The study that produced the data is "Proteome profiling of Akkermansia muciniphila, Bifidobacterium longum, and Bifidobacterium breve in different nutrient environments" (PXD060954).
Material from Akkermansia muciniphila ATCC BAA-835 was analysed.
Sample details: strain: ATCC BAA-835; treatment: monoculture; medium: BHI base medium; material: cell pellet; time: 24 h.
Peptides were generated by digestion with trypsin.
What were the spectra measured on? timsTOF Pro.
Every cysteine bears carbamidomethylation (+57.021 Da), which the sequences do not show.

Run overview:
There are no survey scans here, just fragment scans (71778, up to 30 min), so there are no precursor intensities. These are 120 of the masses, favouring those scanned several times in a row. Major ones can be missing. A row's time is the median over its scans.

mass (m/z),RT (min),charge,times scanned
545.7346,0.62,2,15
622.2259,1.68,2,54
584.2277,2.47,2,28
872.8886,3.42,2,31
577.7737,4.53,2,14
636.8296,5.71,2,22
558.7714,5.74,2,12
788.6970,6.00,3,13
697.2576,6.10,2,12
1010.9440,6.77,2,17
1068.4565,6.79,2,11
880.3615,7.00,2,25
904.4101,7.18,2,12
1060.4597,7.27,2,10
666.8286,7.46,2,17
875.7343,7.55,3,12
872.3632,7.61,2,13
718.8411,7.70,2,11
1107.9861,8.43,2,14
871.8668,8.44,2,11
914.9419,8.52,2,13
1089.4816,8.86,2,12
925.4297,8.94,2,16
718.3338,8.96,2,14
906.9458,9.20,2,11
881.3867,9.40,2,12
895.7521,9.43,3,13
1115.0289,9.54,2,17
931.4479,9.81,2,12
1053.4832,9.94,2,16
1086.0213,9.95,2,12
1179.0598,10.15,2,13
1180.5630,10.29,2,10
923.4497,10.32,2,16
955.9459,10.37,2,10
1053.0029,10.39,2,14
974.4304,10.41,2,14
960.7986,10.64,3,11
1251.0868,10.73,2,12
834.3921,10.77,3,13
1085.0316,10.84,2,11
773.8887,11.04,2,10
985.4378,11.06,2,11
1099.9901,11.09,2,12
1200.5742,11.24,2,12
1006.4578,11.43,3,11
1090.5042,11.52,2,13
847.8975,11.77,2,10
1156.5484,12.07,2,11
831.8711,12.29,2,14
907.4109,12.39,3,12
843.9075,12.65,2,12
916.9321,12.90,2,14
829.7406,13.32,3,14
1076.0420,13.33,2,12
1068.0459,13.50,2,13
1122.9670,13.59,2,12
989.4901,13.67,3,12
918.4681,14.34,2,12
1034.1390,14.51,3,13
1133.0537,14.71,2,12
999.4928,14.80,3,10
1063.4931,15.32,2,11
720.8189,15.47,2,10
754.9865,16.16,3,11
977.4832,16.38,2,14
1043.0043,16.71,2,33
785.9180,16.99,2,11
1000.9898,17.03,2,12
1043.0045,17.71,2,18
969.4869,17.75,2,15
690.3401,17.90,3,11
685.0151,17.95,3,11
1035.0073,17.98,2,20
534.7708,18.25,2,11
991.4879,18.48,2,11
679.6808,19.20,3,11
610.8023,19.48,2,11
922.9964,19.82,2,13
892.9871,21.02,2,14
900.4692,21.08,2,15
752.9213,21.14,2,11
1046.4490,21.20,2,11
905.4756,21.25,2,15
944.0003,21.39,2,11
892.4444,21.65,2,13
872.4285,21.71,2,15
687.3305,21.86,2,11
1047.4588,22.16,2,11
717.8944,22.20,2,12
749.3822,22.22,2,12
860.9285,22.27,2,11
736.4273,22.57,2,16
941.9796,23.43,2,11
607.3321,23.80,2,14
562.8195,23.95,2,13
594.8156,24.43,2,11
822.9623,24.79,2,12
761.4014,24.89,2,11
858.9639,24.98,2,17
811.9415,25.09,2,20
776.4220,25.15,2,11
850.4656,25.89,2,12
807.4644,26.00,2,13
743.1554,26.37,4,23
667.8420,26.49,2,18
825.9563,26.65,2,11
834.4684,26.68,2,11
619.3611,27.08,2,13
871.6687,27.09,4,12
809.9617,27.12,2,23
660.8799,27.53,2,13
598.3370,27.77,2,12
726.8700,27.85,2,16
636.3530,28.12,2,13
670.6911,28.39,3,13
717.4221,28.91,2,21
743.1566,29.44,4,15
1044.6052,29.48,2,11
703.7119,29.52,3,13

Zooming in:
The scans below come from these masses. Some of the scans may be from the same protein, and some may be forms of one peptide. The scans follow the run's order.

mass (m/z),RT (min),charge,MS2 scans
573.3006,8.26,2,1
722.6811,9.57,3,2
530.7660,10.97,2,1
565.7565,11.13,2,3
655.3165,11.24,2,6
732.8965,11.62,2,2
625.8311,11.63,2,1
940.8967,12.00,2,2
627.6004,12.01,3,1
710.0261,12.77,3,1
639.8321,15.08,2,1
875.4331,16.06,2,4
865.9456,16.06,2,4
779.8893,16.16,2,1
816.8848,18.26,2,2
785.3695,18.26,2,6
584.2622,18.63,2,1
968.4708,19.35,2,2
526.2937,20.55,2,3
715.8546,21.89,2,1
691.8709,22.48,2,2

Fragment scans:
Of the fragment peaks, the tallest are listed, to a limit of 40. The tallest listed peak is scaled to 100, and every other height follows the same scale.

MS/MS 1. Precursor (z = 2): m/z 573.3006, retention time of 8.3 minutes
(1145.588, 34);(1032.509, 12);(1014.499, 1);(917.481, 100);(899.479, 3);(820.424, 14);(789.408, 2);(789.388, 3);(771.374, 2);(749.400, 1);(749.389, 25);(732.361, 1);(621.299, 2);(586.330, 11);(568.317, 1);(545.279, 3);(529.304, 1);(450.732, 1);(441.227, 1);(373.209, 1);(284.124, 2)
Labelled peaks:
- 373.21: y(3) +PEK
- 529.30: y(4) +R
- 586.33: y(5) +G
- 749.39: y(6) +Y
- 820.42: y(7) +A
- 917.48: y(8) +P
- 1032.51: y(9) +D
- 568.32: y(5)-H2O
- 732.36: y(6)-NH3
- 899.48: y(8)-H2O
- 450.73: y(8)-NH3++
- 1014.50: y(9)-H2O
- 1145.59: precursor
- 284.12: int(DPA)
- 545.28: int(PAYGR)
Likeliest peptide: LDPAYGRPEK
Est. probability: 99%
Protein: beta-N-acetylhexosaminidase (Amuc_2019, B2UP58)

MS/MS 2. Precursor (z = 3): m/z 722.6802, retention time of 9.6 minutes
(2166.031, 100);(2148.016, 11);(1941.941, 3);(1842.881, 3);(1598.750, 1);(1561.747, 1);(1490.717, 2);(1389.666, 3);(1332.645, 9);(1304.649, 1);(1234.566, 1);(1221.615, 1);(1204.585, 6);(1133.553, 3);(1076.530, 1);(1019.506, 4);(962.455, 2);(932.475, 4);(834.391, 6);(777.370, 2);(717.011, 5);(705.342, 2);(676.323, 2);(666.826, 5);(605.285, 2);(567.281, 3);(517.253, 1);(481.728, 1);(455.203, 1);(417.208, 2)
Labelled peaks:
- 962.46: y(8)
- 481.73: y(8)++
- 517.25: y(9)++ +A
- 1133.55: b(10)
- 567.28: b(10)++
- 1204.59: b(11) +A
- 717.01: precursor-NH3+++
- 2166.03: precursor
Likeliest peptide: TYPRACAIAEAGWSPM(ox)NVR
Est. probability: 45%
Also possible: other (55%)
Protein: a variant or close relative of beta-N-acetylhexosaminidase (Amuc_2019, B2UP58), if the peptide is right

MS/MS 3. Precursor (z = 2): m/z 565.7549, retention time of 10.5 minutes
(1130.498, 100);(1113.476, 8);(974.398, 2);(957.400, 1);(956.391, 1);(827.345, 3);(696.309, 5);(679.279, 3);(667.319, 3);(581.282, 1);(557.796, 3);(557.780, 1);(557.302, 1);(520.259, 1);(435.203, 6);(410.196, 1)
Labelled peaks:
- 435.20: y(3) +MER
- 974.40: y(7)
- 581.28: b(4)
- 696.31: b(5) +D
- 827.35: b(6) +M
- 956.39: b(7) +E
- 679.28: b(5)-NH3
- 1130.50: precursor
- 957.40: b(7) iso1
Likeliest peptide: RFNYDMER
Est. probability: 99%
Protein: beta-N-acetylhexosaminidase (Amuc_2019, B2UP58)

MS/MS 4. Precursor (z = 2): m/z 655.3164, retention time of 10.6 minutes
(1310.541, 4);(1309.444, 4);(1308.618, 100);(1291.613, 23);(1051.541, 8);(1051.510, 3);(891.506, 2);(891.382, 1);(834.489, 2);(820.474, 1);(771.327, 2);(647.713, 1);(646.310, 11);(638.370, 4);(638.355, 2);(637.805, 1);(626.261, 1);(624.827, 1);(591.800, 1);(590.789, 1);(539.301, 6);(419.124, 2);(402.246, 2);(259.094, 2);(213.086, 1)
Labelled peaks:
- 402.25: y(3) +INR
- 539.30: y(4) +H
- 638.37: y(5) +V
- 834.49: y(7) +PV
- 891.51: y(8) +G
- 1051.54: y(9) +C
- 590.79: y(10)++ +E
- 259.09: b(2) +EE
- 419.12: b(3) +C
- 771.33: b(7)
- 646.31: precursor-H2O++
Likeliest peptide: EECGPVVHINR
Est. probability: 99%
Protein: Peptide deformylase (def, B2UMC6)

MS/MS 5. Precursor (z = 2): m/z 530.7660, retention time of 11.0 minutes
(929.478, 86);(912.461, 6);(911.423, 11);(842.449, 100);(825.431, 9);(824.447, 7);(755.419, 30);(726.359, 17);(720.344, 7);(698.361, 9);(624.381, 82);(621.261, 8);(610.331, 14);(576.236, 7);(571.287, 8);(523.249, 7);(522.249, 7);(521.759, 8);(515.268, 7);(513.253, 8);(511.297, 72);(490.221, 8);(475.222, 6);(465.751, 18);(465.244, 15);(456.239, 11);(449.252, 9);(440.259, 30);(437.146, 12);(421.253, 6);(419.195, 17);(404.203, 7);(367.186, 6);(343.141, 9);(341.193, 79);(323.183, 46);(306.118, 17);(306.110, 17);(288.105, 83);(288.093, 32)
Labelled peaks:
- 341.19: y(3) +HGK
- 440.26: y(4) +V
- 511.30: y(5) +A
- 624.38: y(6) +L
- 755.42: y(7) +M
- 842.45: y(8) +S
- 929.48: y(9) +S
- 465.24: y(9)++
- 306.11: b(3) +MSS
- 437.15: b(4) +M
- 621.26: b(6) +LA
- 720.34: b(7) +V
- 323.18: y(3)-H2O
- 824.45: y(8)-H2O
- 825.43: y(8)-NH3
- 912.46: y(9)-NH3
- 456.24: y(9)-H2O++
- 288.11: b(3)-H2O
- 521.76: precursor-H2O++
- 522.25: precursor-NH3++
- 419.20: int(SSML)
- 421.25: int(LAVH)
Likeliest peptide: MSSMLAVHGK
Est. probability: 99%
Protein: beta-N-acetylhexosaminidase (Amuc_2019, B2UP58)

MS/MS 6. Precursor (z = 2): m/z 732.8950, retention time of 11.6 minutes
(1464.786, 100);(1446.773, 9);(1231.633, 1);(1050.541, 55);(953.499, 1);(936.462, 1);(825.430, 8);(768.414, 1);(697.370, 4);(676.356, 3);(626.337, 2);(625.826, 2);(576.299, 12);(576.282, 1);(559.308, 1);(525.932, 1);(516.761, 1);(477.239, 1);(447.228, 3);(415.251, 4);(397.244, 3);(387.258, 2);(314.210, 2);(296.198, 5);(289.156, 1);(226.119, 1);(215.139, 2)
Labelled peaks:
- 447.23: y(5)
- 697.37: y(7) +HL
- 825.43: y(9) +GA
- 953.50: y(10) +Q
- 1050.54: y(11) +P
- 576.30: y(12)++ +T
- 625.83: y(13)++ +V
- 676.36: y(14)++ +T
- 215.14: b(2) +LT
- 314.21: b(3) +V
- 415.25: b(4) +T
- 768.41: b(8)
- 936.46: y(10)-NH3
- 516.76: y(11)-H2O++
- 296.20: b(3)-H2O
- 397.24: b(4)-H2O
- 387.26: a(4)
- 1464.79: precursor
- 226.12: int(PQ)
Likeliest peptide: LTVTPQGAHLASGGR
Est. probability: 99%
Protein: beta-N-acetylhexosaminidase (Amuc_2019, B2UP58)

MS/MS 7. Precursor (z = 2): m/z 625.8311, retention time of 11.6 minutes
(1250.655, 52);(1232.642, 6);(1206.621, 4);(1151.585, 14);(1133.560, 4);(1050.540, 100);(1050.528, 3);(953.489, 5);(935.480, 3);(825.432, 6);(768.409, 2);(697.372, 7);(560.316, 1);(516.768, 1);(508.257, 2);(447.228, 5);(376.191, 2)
Against scan 6, the neutral mass is about 214.13 Da lighter. The peaks in common include scan 6's y(5), y(7), y(9), y(10) and y(11).
Labelled peaks:
- 376.19: y(4)
- 447.23: y(5) +A
- 560.32: y(6) +L
- 697.37: y(7) +H
- 768.41: y(8) +A
- 825.43: y(9) +G
- 953.49: y(10) +Q
- 1050.54: y(11) +P
- 1151.59: y(12) +T
- 935.48: y(10)-H2O
- 516.77: y(11)-H2O++
- 1250.66: precursor
Likeliest peptide: VTPQGAHLASGGR
Est. probability: 99%
Protein: beta-N-acetylhexosaminidase (Amuc_2019, B2UP58)

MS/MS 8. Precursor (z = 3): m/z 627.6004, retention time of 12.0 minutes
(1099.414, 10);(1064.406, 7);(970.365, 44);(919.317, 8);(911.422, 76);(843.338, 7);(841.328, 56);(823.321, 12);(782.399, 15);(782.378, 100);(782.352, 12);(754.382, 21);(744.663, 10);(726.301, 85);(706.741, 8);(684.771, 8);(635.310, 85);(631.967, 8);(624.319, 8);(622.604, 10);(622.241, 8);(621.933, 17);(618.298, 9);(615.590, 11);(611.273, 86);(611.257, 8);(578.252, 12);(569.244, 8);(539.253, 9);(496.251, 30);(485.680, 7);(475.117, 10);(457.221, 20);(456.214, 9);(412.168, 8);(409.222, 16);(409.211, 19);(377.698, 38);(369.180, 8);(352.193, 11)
Labelled peaks:
- 409.22: y(3) +YAR
- 496.25: y(4) +S
- 611.27: y(5) +D
- 726.30: y(6) +D
- 841.33: y(7) +D
- 970.37: y(8) +E
- 485.68: y(8)++
- 1099.41: y(9) +E
- 352.19: b(3) +LTH
- 635.31: b(6) +PDA
- 782.38: b(7) +F
- 911.42: b(8) +E
- 456.21: b(8)++
- 578.25: b(10)++ +ED
- 823.32: y(7)-H2O
- 412.17: y(7)-H2O++
- 569.24: b(10)-H2O++
- 754.38: a(7)
- 621.93: precursor-NH3+++
Likeliest peptide: LTHPDAFEEDDDSYAR
Est. probability: 99%
Protein: Peptide deformylase (def, B2UMC6)

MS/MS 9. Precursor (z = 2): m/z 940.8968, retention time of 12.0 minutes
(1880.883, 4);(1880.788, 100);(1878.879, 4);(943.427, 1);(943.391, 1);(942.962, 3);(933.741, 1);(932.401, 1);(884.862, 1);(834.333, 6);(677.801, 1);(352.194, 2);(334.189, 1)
Labelled peaks:
- 352.19: b(3) +LTH
- 334.19: b(3)-H2O
- 932.40: precursor-NH3++
- 1880.79: precursor
Likeliest peptide: LTHPDAFEEDDDSYAR
Est. probability: 60%
Also possible: other (40%)
Protein: Peptide deformylase (def, B2UMC6), if the peptide is right

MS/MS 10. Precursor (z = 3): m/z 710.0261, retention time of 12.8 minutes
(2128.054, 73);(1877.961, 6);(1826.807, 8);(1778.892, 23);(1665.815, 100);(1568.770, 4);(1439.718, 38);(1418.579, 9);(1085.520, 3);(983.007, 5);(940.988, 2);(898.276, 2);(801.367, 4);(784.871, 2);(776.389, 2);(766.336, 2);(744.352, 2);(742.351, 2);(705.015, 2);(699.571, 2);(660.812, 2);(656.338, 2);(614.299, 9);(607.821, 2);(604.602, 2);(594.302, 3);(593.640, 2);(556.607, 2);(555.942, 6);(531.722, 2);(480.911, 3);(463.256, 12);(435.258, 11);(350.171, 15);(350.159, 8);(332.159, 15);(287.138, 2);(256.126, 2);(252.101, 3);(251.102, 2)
Labelled peaks:
- 614.30: y(5)
- 742.35: y(6) +Q
- 1085.52: y(9) +TEL
- 1439.72: y(12) +PEK
- 1568.77: y(13) +E
- 1665.82: y(14) +P
- 1778.89: y(15) +I
- 593.64: y(15)+++
- 1877.96: y(16) +V
- 983.01: y(17)++ +S
- 251.10: b(2) +YS
- 350.17: b(3) +V
- 463.26: b(4) +I
- 332.16: b(3)-H2O
- 435.26: a(4)
- 2128.05: precursor
Likeliest peptide: YSVIPEPEKTELQHNSTR
Est. probability: 99%
Protein: beta-N-acetylhexosaminidase (Amuc_2019, B2UP58)

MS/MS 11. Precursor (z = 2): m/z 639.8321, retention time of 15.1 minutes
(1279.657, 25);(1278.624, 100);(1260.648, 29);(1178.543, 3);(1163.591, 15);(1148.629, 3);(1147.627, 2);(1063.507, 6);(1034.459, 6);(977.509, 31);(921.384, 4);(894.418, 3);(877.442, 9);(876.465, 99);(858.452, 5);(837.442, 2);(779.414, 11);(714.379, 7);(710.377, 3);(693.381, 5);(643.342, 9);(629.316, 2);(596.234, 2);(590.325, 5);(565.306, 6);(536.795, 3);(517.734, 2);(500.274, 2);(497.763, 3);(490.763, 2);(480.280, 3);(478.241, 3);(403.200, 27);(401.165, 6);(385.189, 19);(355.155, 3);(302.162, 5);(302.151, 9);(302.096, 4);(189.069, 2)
Labelled peaks:
- 779.41: y(7)
- 876.47: y(8) +P
- 977.51: y(9) +T
- 1147.63: y(11) +GL
- 189.07: b(2) +MG
- 302.15: b(3) +L
- 403.20: b(4) +T
- 858.45: y(8)-H2O
- 536.80: y(10)-H2O++
- 565.31: y(11)-H2O++
- 385.19: b(4)-H2O
- 500.27: int(PSTIT)
- 629.32: int(PSTITE)
- 1148.63: y(11) iso1
Likeliest peptide: MGLTPSTITETK
Est. probability: 90%
Protein: beta-N-acetylhexosaminidase (Amuc_2019, B2UP58)
Another precursor seems to contribute: VDGEYAYGYLK (2+, m/z 639.30): b(4) 401.17, y(4) 480.28, y(5) 643.34, y(6) 714.38, y(7) 877.44, y(9) 1063.51

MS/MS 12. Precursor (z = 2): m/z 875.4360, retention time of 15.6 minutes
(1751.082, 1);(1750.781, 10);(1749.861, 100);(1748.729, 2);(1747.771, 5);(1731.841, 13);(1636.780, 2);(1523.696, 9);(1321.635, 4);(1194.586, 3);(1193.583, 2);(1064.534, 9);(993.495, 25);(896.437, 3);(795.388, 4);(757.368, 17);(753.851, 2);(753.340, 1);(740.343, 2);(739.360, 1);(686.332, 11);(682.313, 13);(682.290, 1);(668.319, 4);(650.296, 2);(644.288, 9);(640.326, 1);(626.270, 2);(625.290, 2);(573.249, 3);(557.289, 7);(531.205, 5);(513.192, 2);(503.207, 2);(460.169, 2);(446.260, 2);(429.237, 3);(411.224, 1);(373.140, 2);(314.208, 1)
Labelled peaks:
- 625.29: y(5)
- 682.31: y(6) +G
- 795.39: y(7) +L
- 896.44: y(8) +T
- 993.50: y(9) +P
- 1064.53: y(10) +A
- 1193.58: y(11) +E
- 1321.64: y(12) +Q
- 1523.70: y(14) +SD
- 1636.78: y(15) +L
- 314.21: b(3) +LLS
- 429.24: b(4) +D
- 557.29: b(5) +Q
- 686.33: b(6) +E
- 757.37: b(7) +A
- 753.34: y(14)-H2O++
- 411.22: b(4)-H2O
- 668.32: b(6)-H2O
- 739.36: b(7)-H2O
- 740.34: b(7)-NH3
- 1749.86: precursor
- 460.17: int(SDQE)
- 1194.59: y(11) iso1
Likeliest peptide: LLSDQEAPTLGTDAYR
Est. probability: 99%
Protein: beta-N-acetylhexosaminidase (Amuc_2019, B2UP58)

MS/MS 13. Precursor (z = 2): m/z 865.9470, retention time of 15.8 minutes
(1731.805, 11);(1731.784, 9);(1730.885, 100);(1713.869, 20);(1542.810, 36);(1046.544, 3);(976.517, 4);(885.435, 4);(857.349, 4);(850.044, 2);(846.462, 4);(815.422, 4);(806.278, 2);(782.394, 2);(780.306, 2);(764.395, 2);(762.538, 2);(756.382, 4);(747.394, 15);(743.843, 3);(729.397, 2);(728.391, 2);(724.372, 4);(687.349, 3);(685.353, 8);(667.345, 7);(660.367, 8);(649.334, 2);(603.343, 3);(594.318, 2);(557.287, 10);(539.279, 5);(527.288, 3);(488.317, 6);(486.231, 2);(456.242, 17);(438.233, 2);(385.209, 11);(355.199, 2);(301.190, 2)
Labelled peaks:
- 488.32: y(4)
- 603.34: y(5) +D
- 660.37: y(6) +G
- 747.39: y(7) +S
- 846.46: y(8) +V
- 1046.54: y(10) +AE
- 1542.81: y(15)
- 815.42: y(16)++ +S
- 385.21: b(4)
- 456.24: b(5) +A
- 557.29: b(6) +T
- 685.35: b(7) +Q
- 756.38: b(8) +A
- 885.44: b(9) +E
- 729.40: y(7)-H2O
- 438.23: b(5)-H2O
- 539.28: b(6)-H2O
- 667.35: b(7)-H2O
- 728.39: a(8)
- 1730.89: precursor
- 355.20: int(SPVA)
Likeliest peptide: TSPVATQAEVSGDISLR
Est. probability: 99%
Protein: DUF5117 domain-containing protein (Amuc_1343, B2UKP4)

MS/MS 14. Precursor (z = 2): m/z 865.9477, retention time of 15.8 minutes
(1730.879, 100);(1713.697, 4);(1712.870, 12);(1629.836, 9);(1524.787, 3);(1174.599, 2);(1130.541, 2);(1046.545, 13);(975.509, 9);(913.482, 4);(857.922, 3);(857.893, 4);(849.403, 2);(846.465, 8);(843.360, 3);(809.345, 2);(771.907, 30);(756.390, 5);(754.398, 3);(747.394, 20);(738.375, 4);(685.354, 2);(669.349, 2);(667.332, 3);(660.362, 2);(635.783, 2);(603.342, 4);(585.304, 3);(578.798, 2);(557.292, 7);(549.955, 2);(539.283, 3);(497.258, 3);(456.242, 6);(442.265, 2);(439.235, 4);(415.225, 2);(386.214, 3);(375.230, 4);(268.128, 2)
The same precursor as scan 13 and at about the same time. Recurring here: that scan's b(6), b(7), b(8), y(5), y(6), y(7), y(8) and y(10).
Labelled peaks:
- 375.23: y(3) +SLR
- 603.34: y(5) +DI
- 660.36: y(6) +G
- 747.39: y(7) +S
- 846.47: y(8) +V
- 975.51: y(9) +E
- 1046.55: y(10) +A
- 1174.60: y(11) +Q
- 771.91: y(15)++
- 1629.84: y(16) +S
- 456.24: b(5)
- 557.29: b(6) +T
- 685.35: b(7) +Q
- 756.39: b(8) +A
- 415.23: y(8)-NH3++
- 578.80: y(11)-H2O++
- 1524.79: y(15)-H2O
- 268.13: b(3)-H2O
- 539.28: b(6)-H2O
- 667.33: b(7)-H2O
- 738.38: b(8)-H2O
- 1730.88: precursor
Likeliest peptide: TSPVATQAEVSGDISLR
Est. probability: 99%
Protein: DUF5117 domain-containing protein (Amuc_1343, B2UKP4)

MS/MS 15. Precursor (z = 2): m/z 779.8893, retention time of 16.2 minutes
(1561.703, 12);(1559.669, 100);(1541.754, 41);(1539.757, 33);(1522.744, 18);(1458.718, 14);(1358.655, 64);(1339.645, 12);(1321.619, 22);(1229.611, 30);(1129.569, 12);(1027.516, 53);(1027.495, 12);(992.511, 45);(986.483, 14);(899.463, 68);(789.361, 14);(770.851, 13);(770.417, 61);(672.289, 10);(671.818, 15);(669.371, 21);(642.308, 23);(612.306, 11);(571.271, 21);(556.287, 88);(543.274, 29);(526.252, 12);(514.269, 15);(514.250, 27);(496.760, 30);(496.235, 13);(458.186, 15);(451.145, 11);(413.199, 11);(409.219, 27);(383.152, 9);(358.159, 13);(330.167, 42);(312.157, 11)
Labelled peaks:
- 409.22: y(3) +YAR
- 556.29: y(4) +F
- 669.37: y(5) +I
- 770.42: y(6) +T
- 899.46: y(7) +E
- 1027.52: y(8) +Q
- 514.27: y(8)++
- 1229.61: y(10) +TT
- 1358.66: y(11) +E
- 330.17: b(3) +TVE
- 789.36: b(7)
- 312.16: b(3)-H2O
- 413.20: b(4)-H2O
- 514.25: b(5)-H2O
- 642.31: b(6)-H2O
Likeliest peptide: TVETTQETIFYAR
Est. probability: 99%
Protein: DUF5117 domain-containing protein (Amuc_1343, B2UKP4)

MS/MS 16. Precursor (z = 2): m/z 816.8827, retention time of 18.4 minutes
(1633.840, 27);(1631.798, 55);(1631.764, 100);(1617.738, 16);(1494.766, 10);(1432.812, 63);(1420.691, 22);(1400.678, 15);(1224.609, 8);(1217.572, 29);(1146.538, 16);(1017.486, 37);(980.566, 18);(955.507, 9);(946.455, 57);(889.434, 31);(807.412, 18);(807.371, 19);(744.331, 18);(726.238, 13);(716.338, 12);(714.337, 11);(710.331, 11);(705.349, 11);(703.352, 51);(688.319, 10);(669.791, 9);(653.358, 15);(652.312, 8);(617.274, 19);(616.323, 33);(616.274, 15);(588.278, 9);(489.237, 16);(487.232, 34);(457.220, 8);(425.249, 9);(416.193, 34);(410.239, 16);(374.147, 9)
Labelled peaks:
- 616.32: y(5)
- 703.35: y(6) +S
- 889.43: y(7) +W
- 946.46: y(8) +G
- 1017.49: y(9) +A
- 1146.54: y(10) +E
- 1217.57: y(11) +A
- 416.19: b(4)
- 487.23: b(5) +A
- 616.27: b(6) +E
- 744.33: b(8) +AG
- 588.28: a(6)
- 716.34: a(8)
Likeliest peptide: ACAIAEAGWSPMNVR
Est. probability: 99%
Protein: beta-N-acetylhexosaminidase (Amuc_2019, B2UP58)

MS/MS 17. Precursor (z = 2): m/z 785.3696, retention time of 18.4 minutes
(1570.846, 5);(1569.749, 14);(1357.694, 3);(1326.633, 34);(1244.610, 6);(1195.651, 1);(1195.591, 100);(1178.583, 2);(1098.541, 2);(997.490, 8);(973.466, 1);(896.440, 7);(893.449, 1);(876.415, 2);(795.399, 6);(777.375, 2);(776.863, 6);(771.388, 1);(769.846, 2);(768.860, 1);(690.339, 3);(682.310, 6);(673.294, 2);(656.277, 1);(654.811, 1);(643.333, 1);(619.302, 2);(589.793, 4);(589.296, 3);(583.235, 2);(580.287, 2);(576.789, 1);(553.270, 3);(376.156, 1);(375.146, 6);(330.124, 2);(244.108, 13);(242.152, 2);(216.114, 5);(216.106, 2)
Labelled peaks:
- 553.27: y(4)
- 682.31: y(5) +E
- 795.40: y(6) +L
- 896.44: y(7) +T
- 997.49: y(8) +T
- 1098.54: y(9) +T
- 1195.59: y(10) +P
- 1326.63: y(11) +M
- 244.11: b(2) +GW
- 375.15: b(3) +M
- 777.38: y(6)-H2O
- 589.30: y(10)-H2O++
- 589.79: y(10)-NH3++
- 654.81: y(11)-H2O++
- 656.28: b(6)-H2O
- 216.11: a(2)
- 776.86: precursor-NH3++
Likeliest peptide: GWMPTTTLEQSYR
Est. probability: 99%
Protein: beta-N-acetylhexosaminidase (Amuc_2019, B2UP58)

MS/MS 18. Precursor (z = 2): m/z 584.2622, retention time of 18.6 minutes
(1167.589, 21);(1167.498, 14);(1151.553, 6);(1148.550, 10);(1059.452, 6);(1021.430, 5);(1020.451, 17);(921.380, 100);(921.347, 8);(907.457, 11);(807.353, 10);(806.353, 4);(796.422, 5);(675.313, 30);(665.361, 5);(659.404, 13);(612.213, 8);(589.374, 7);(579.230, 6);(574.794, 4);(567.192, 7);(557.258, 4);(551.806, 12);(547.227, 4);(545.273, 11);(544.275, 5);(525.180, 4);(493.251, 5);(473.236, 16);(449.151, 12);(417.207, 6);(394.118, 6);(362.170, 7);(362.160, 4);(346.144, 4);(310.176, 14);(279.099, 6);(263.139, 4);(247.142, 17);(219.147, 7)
Labelled peaks:
- 310.18: y(2) +YK
- 473.24: y(3) +Y
- 544.28: y(4) +A
- 675.31: y(5) +M
- 806.35: y(6) +M
- 921.38: y(7) +D
- 1020.45: y(8) +V
- 247.14: b(2) +FV
- 362.17: b(3) +D
- 219.15: a(2)
- 346.14: int(VDM)
- 449.15: int(DMMA)
Likeliest peptide: FVDMMAYYK
Est. probability: 99%
Protein: beta-N-acetylhexosaminidase (Amuc_2019, B2UP58)

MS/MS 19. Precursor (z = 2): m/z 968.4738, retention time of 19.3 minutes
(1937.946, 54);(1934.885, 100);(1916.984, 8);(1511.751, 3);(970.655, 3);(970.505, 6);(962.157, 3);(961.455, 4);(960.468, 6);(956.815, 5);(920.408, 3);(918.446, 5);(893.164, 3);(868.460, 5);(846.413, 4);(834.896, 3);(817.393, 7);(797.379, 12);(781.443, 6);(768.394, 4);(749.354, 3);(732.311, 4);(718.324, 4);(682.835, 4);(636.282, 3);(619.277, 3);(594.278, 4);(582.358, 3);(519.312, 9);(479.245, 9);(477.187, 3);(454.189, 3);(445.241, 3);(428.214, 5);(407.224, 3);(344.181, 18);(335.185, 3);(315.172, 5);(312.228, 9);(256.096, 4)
Labelled peaks:
- 519.31: y(5)
- 781.44: y(7) +YV
- 344.18: b(3) +TEL
- 594.28: b(5) +YS
Likeliest peptide: TELYSSCNLSYVLATSK
Est. probability: 90%
Protein: DUF5117 domain-containing protein (Amuc_1343, B2UKP4)

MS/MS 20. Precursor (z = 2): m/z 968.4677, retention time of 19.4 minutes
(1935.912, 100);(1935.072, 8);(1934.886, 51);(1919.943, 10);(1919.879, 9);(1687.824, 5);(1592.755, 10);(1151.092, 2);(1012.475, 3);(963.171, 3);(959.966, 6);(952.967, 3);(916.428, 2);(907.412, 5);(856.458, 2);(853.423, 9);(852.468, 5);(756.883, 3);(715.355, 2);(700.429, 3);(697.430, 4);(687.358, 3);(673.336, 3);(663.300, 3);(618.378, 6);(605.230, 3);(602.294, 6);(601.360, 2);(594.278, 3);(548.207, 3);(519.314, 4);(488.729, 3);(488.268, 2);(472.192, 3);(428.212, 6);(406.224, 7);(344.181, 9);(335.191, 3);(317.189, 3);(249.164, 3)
Same precursor as scan 19 and at about the same time. Recurring here: that scan's b(3), b(5) and y(5).
Labelled peaks:
- 335.19: y(3) +TSK
- 406.22: y(4) +A
- 519.31: y(5) +L
- 618.38: y(6) +V
- 715.36: y(13)++
- 1592.76: y(14) +Y
- 853.42: y(15)++ +L
- 344.18: b(3) +TEL
- 594.28: b(5) +YS
- 601.36: y(6)-NH3
- 1687.82: y(15)-H2O
- 663.30: b(6)-H2O
- 959.97: precursor-NH3++
Likeliest peptide: TELYSSCNLSYVLATSK
Est. probability: 99%
Protein: DUF5117 domain-containing protein (Amuc_1343, B2UKP4)

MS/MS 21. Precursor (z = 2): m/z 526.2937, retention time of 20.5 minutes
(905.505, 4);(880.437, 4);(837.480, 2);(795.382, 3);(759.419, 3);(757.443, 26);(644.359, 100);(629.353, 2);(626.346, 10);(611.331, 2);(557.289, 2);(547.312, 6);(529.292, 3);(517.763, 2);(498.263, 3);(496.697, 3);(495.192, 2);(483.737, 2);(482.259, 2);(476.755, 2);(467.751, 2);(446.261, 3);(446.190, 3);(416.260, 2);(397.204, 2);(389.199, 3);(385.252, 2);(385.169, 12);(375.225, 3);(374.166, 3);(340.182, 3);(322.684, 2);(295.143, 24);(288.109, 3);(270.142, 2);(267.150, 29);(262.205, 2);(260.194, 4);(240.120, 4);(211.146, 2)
Labelled peaks:
- 260.19: y(2) +LK
- 375.23: y(3) +D
- 446.26: y(4) +A
- 547.31: y(5) +T
- 644.36: y(6) +P
- 322.68: y(6)++
- 757.44: y(7) +I
- 295.14: b(2) +FF
- 529.29: y(5)-H2O
- 626.35: y(6)-H2O
- 267.15: a(2)
- 211.15: int(IP)
- 385.17: int(PTAD)
Likeliest peptide: FFIPTADLK
Est. probability: 99%
Protein: beta-N-acetylhexosaminidase (Amuc_2019, B2UP58)

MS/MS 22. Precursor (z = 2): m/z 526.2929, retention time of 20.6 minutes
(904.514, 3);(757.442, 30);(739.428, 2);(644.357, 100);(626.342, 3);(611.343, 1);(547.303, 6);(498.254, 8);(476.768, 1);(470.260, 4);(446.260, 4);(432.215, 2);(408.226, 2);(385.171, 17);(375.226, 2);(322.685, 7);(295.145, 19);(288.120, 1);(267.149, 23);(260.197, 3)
The same precursor as scan 21 and at about the same time. Recurring here: that scan's b(2), y(2), y(3), y(4), y(5), y(6), y(6)++ and y(7).
Labelled peaks:
- 260.20: y(2) +LK
- 375.23: y(3) +D
- 446.26: y(4) +A
- 547.30: y(5) +T
- 644.36: y(6) +P
- 322.69: y(6)++
- 757.44: y(7) +I
- 904.51: y(8) +F
- 295.15: b(2) +FF
- 408.23: b(3) +I
- 626.34: y(6)-H2O
- 739.43: y(7)-H2O
- 267.15: a(2)
- 288.12: int(TAD)
- 385.17: int(PTAD)
- 498.25: int(PTADL)
Likeliest peptide: FFIPTADLK
Est. probability: 99%
Protein: beta-N-acetylhexosaminidase (Amuc_2019, B2UP58)

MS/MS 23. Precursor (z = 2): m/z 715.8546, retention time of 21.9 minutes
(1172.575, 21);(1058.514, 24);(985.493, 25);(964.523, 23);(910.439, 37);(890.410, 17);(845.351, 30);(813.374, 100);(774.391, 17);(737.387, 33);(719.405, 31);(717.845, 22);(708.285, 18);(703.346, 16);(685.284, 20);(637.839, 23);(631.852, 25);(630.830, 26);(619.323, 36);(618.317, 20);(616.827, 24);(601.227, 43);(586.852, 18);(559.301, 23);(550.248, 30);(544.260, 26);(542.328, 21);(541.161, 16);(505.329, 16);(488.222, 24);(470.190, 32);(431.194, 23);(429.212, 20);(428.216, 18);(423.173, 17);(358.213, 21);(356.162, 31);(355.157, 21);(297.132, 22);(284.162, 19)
Labelled peaks: -
Likeliest peptide: none found

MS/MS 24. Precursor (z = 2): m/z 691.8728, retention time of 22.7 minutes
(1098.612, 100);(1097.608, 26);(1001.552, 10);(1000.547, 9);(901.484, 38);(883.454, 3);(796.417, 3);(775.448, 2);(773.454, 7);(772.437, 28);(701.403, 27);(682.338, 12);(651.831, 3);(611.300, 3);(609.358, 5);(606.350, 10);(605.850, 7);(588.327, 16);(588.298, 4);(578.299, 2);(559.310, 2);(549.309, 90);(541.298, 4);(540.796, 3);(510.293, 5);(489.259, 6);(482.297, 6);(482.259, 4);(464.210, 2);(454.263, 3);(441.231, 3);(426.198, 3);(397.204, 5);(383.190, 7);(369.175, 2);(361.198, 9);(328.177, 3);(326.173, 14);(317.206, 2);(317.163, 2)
Labelled peaks:
- 361.20: y(2) +WR
- 489.26: y(3) +Q
- 588.33: y(4) +V
- 701.40: y(5) +L
- 772.44: y(6) +A
- 901.48: y(7) +E
- 1000.55: y(8) +V
- 1097.61: y(9) +P
- 549.31: y(9)++
- 605.85: y(10)++ +I
- 383.19: b(4)
- 482.26: b(5) +V
- 611.30: b(6) +E
- 682.34: b(7) +A
- 540.80: y(9)-NH3++
- 454.26: a(5)
- 397.20: int(PVEA)
- 510.29: int(PVEAL)
- 609.36: int(PVEALV)
- 606.35: y(10)++ iso1
- 1001.55: y(8) iso1
Likeliest peptide: GDIPVEALVQWR
Est. probability: 99%
Protein: DUF5117 domain-containing protein (Amuc_1343, B2UKP4)

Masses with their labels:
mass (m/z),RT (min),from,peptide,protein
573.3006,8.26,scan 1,LDPAYGRPEK,beta-N-acetylhexosaminidase (B2UP58)
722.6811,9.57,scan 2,TYPRACAIAEAGWSPM(ox)NVR (only a guess),"a variant or close relative of beta-N-acetylhexosaminidase (B2UP58), if the peptide is right"
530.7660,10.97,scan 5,MSSMLAVHGK,beta-N-acetylhexosaminidase (B2UP58)
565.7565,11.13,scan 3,RFNYDMER,beta-N-acetylhexosaminidase (B2UP58)
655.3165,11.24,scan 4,EECGPVVHINR,def
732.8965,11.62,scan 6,LTVTPQGAHLASGGR,beta-N-acetylhexosaminidase (B2UP58)
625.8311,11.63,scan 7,VTPQGAHLASGGR,beta-N-acetylhexosaminidase (B2UP58)
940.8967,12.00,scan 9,LTHPDAFEEDDDSYAR (uncertain),"def, if the peptide is right"
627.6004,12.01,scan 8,LTHPDAFEEDDDSYAR,def
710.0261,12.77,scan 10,YSVIPEPEKTELQHNSTR,beta-N-acetylhexosaminidase (B2UP58)
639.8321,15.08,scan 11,MGLTPSTITETK,beta-N-acetylhexosaminidase (B2UP58)
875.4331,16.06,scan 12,LLSDQEAPTLGTDAYR,beta-N-acetylhexosaminidase (B2UP58)
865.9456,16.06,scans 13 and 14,TSPVATQAEVSGDISLR,DUF5117 domain-containing protein (B2UKP4)
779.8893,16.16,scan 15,TVETTQETIFYAR,DUF5117 domain-containing protein (B2UKP4)
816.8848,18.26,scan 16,ACAIAEAGWSPMNVR,beta-N-acetylhexosaminidase (B2UP58)
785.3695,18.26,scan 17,GWMPTTTLEQSYR,beta-N-acetylhexosaminidase (B2UP58)
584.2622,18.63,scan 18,FVDMMAYYK,beta-N-acetylhexosaminidase (B2UP58)
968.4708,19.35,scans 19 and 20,TELYSSCNLSYVLATSK,DUF5117 domain-containing protein (B2UKP4)
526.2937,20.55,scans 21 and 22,FFIPTADLK,beta-N-acetylhexosaminidase (B2UP58)
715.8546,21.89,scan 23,not assigned,-
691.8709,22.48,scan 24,GDIPVEALVQWR,DUF5117 domain-containing protein (B2UKP4)

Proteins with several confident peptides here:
- Scans 1, 3, 5, 6, 7, 10, 11, 12, 16, 17, 18, 21 and 22: 12 peptides of beta-N-acetylhexosaminidase (Amuc_2019, B2UP58). These scans cover residues 37-54, 58-88, 135-143, 145-153, 327-336, 363-374, 402-424, 455-469 and 488-495 of its 504 residues. Scan 2 may belong here too.
- Scans 4 and 8: 2 peptides of Peptide deformylase (def, B2UMC6). These scans cover residues 27-37 and 188-203 of its 226 residues. Scan 9 may belong here too.
- Scans 13, 14, 15, 19, 20 and 24: 4 peptides of DUF5117 domain-containing protein (Amuc_1343, B2UKP4). These scans cover residues 22-38, 58-70, 77-88 and 102-118 of its 188 residues.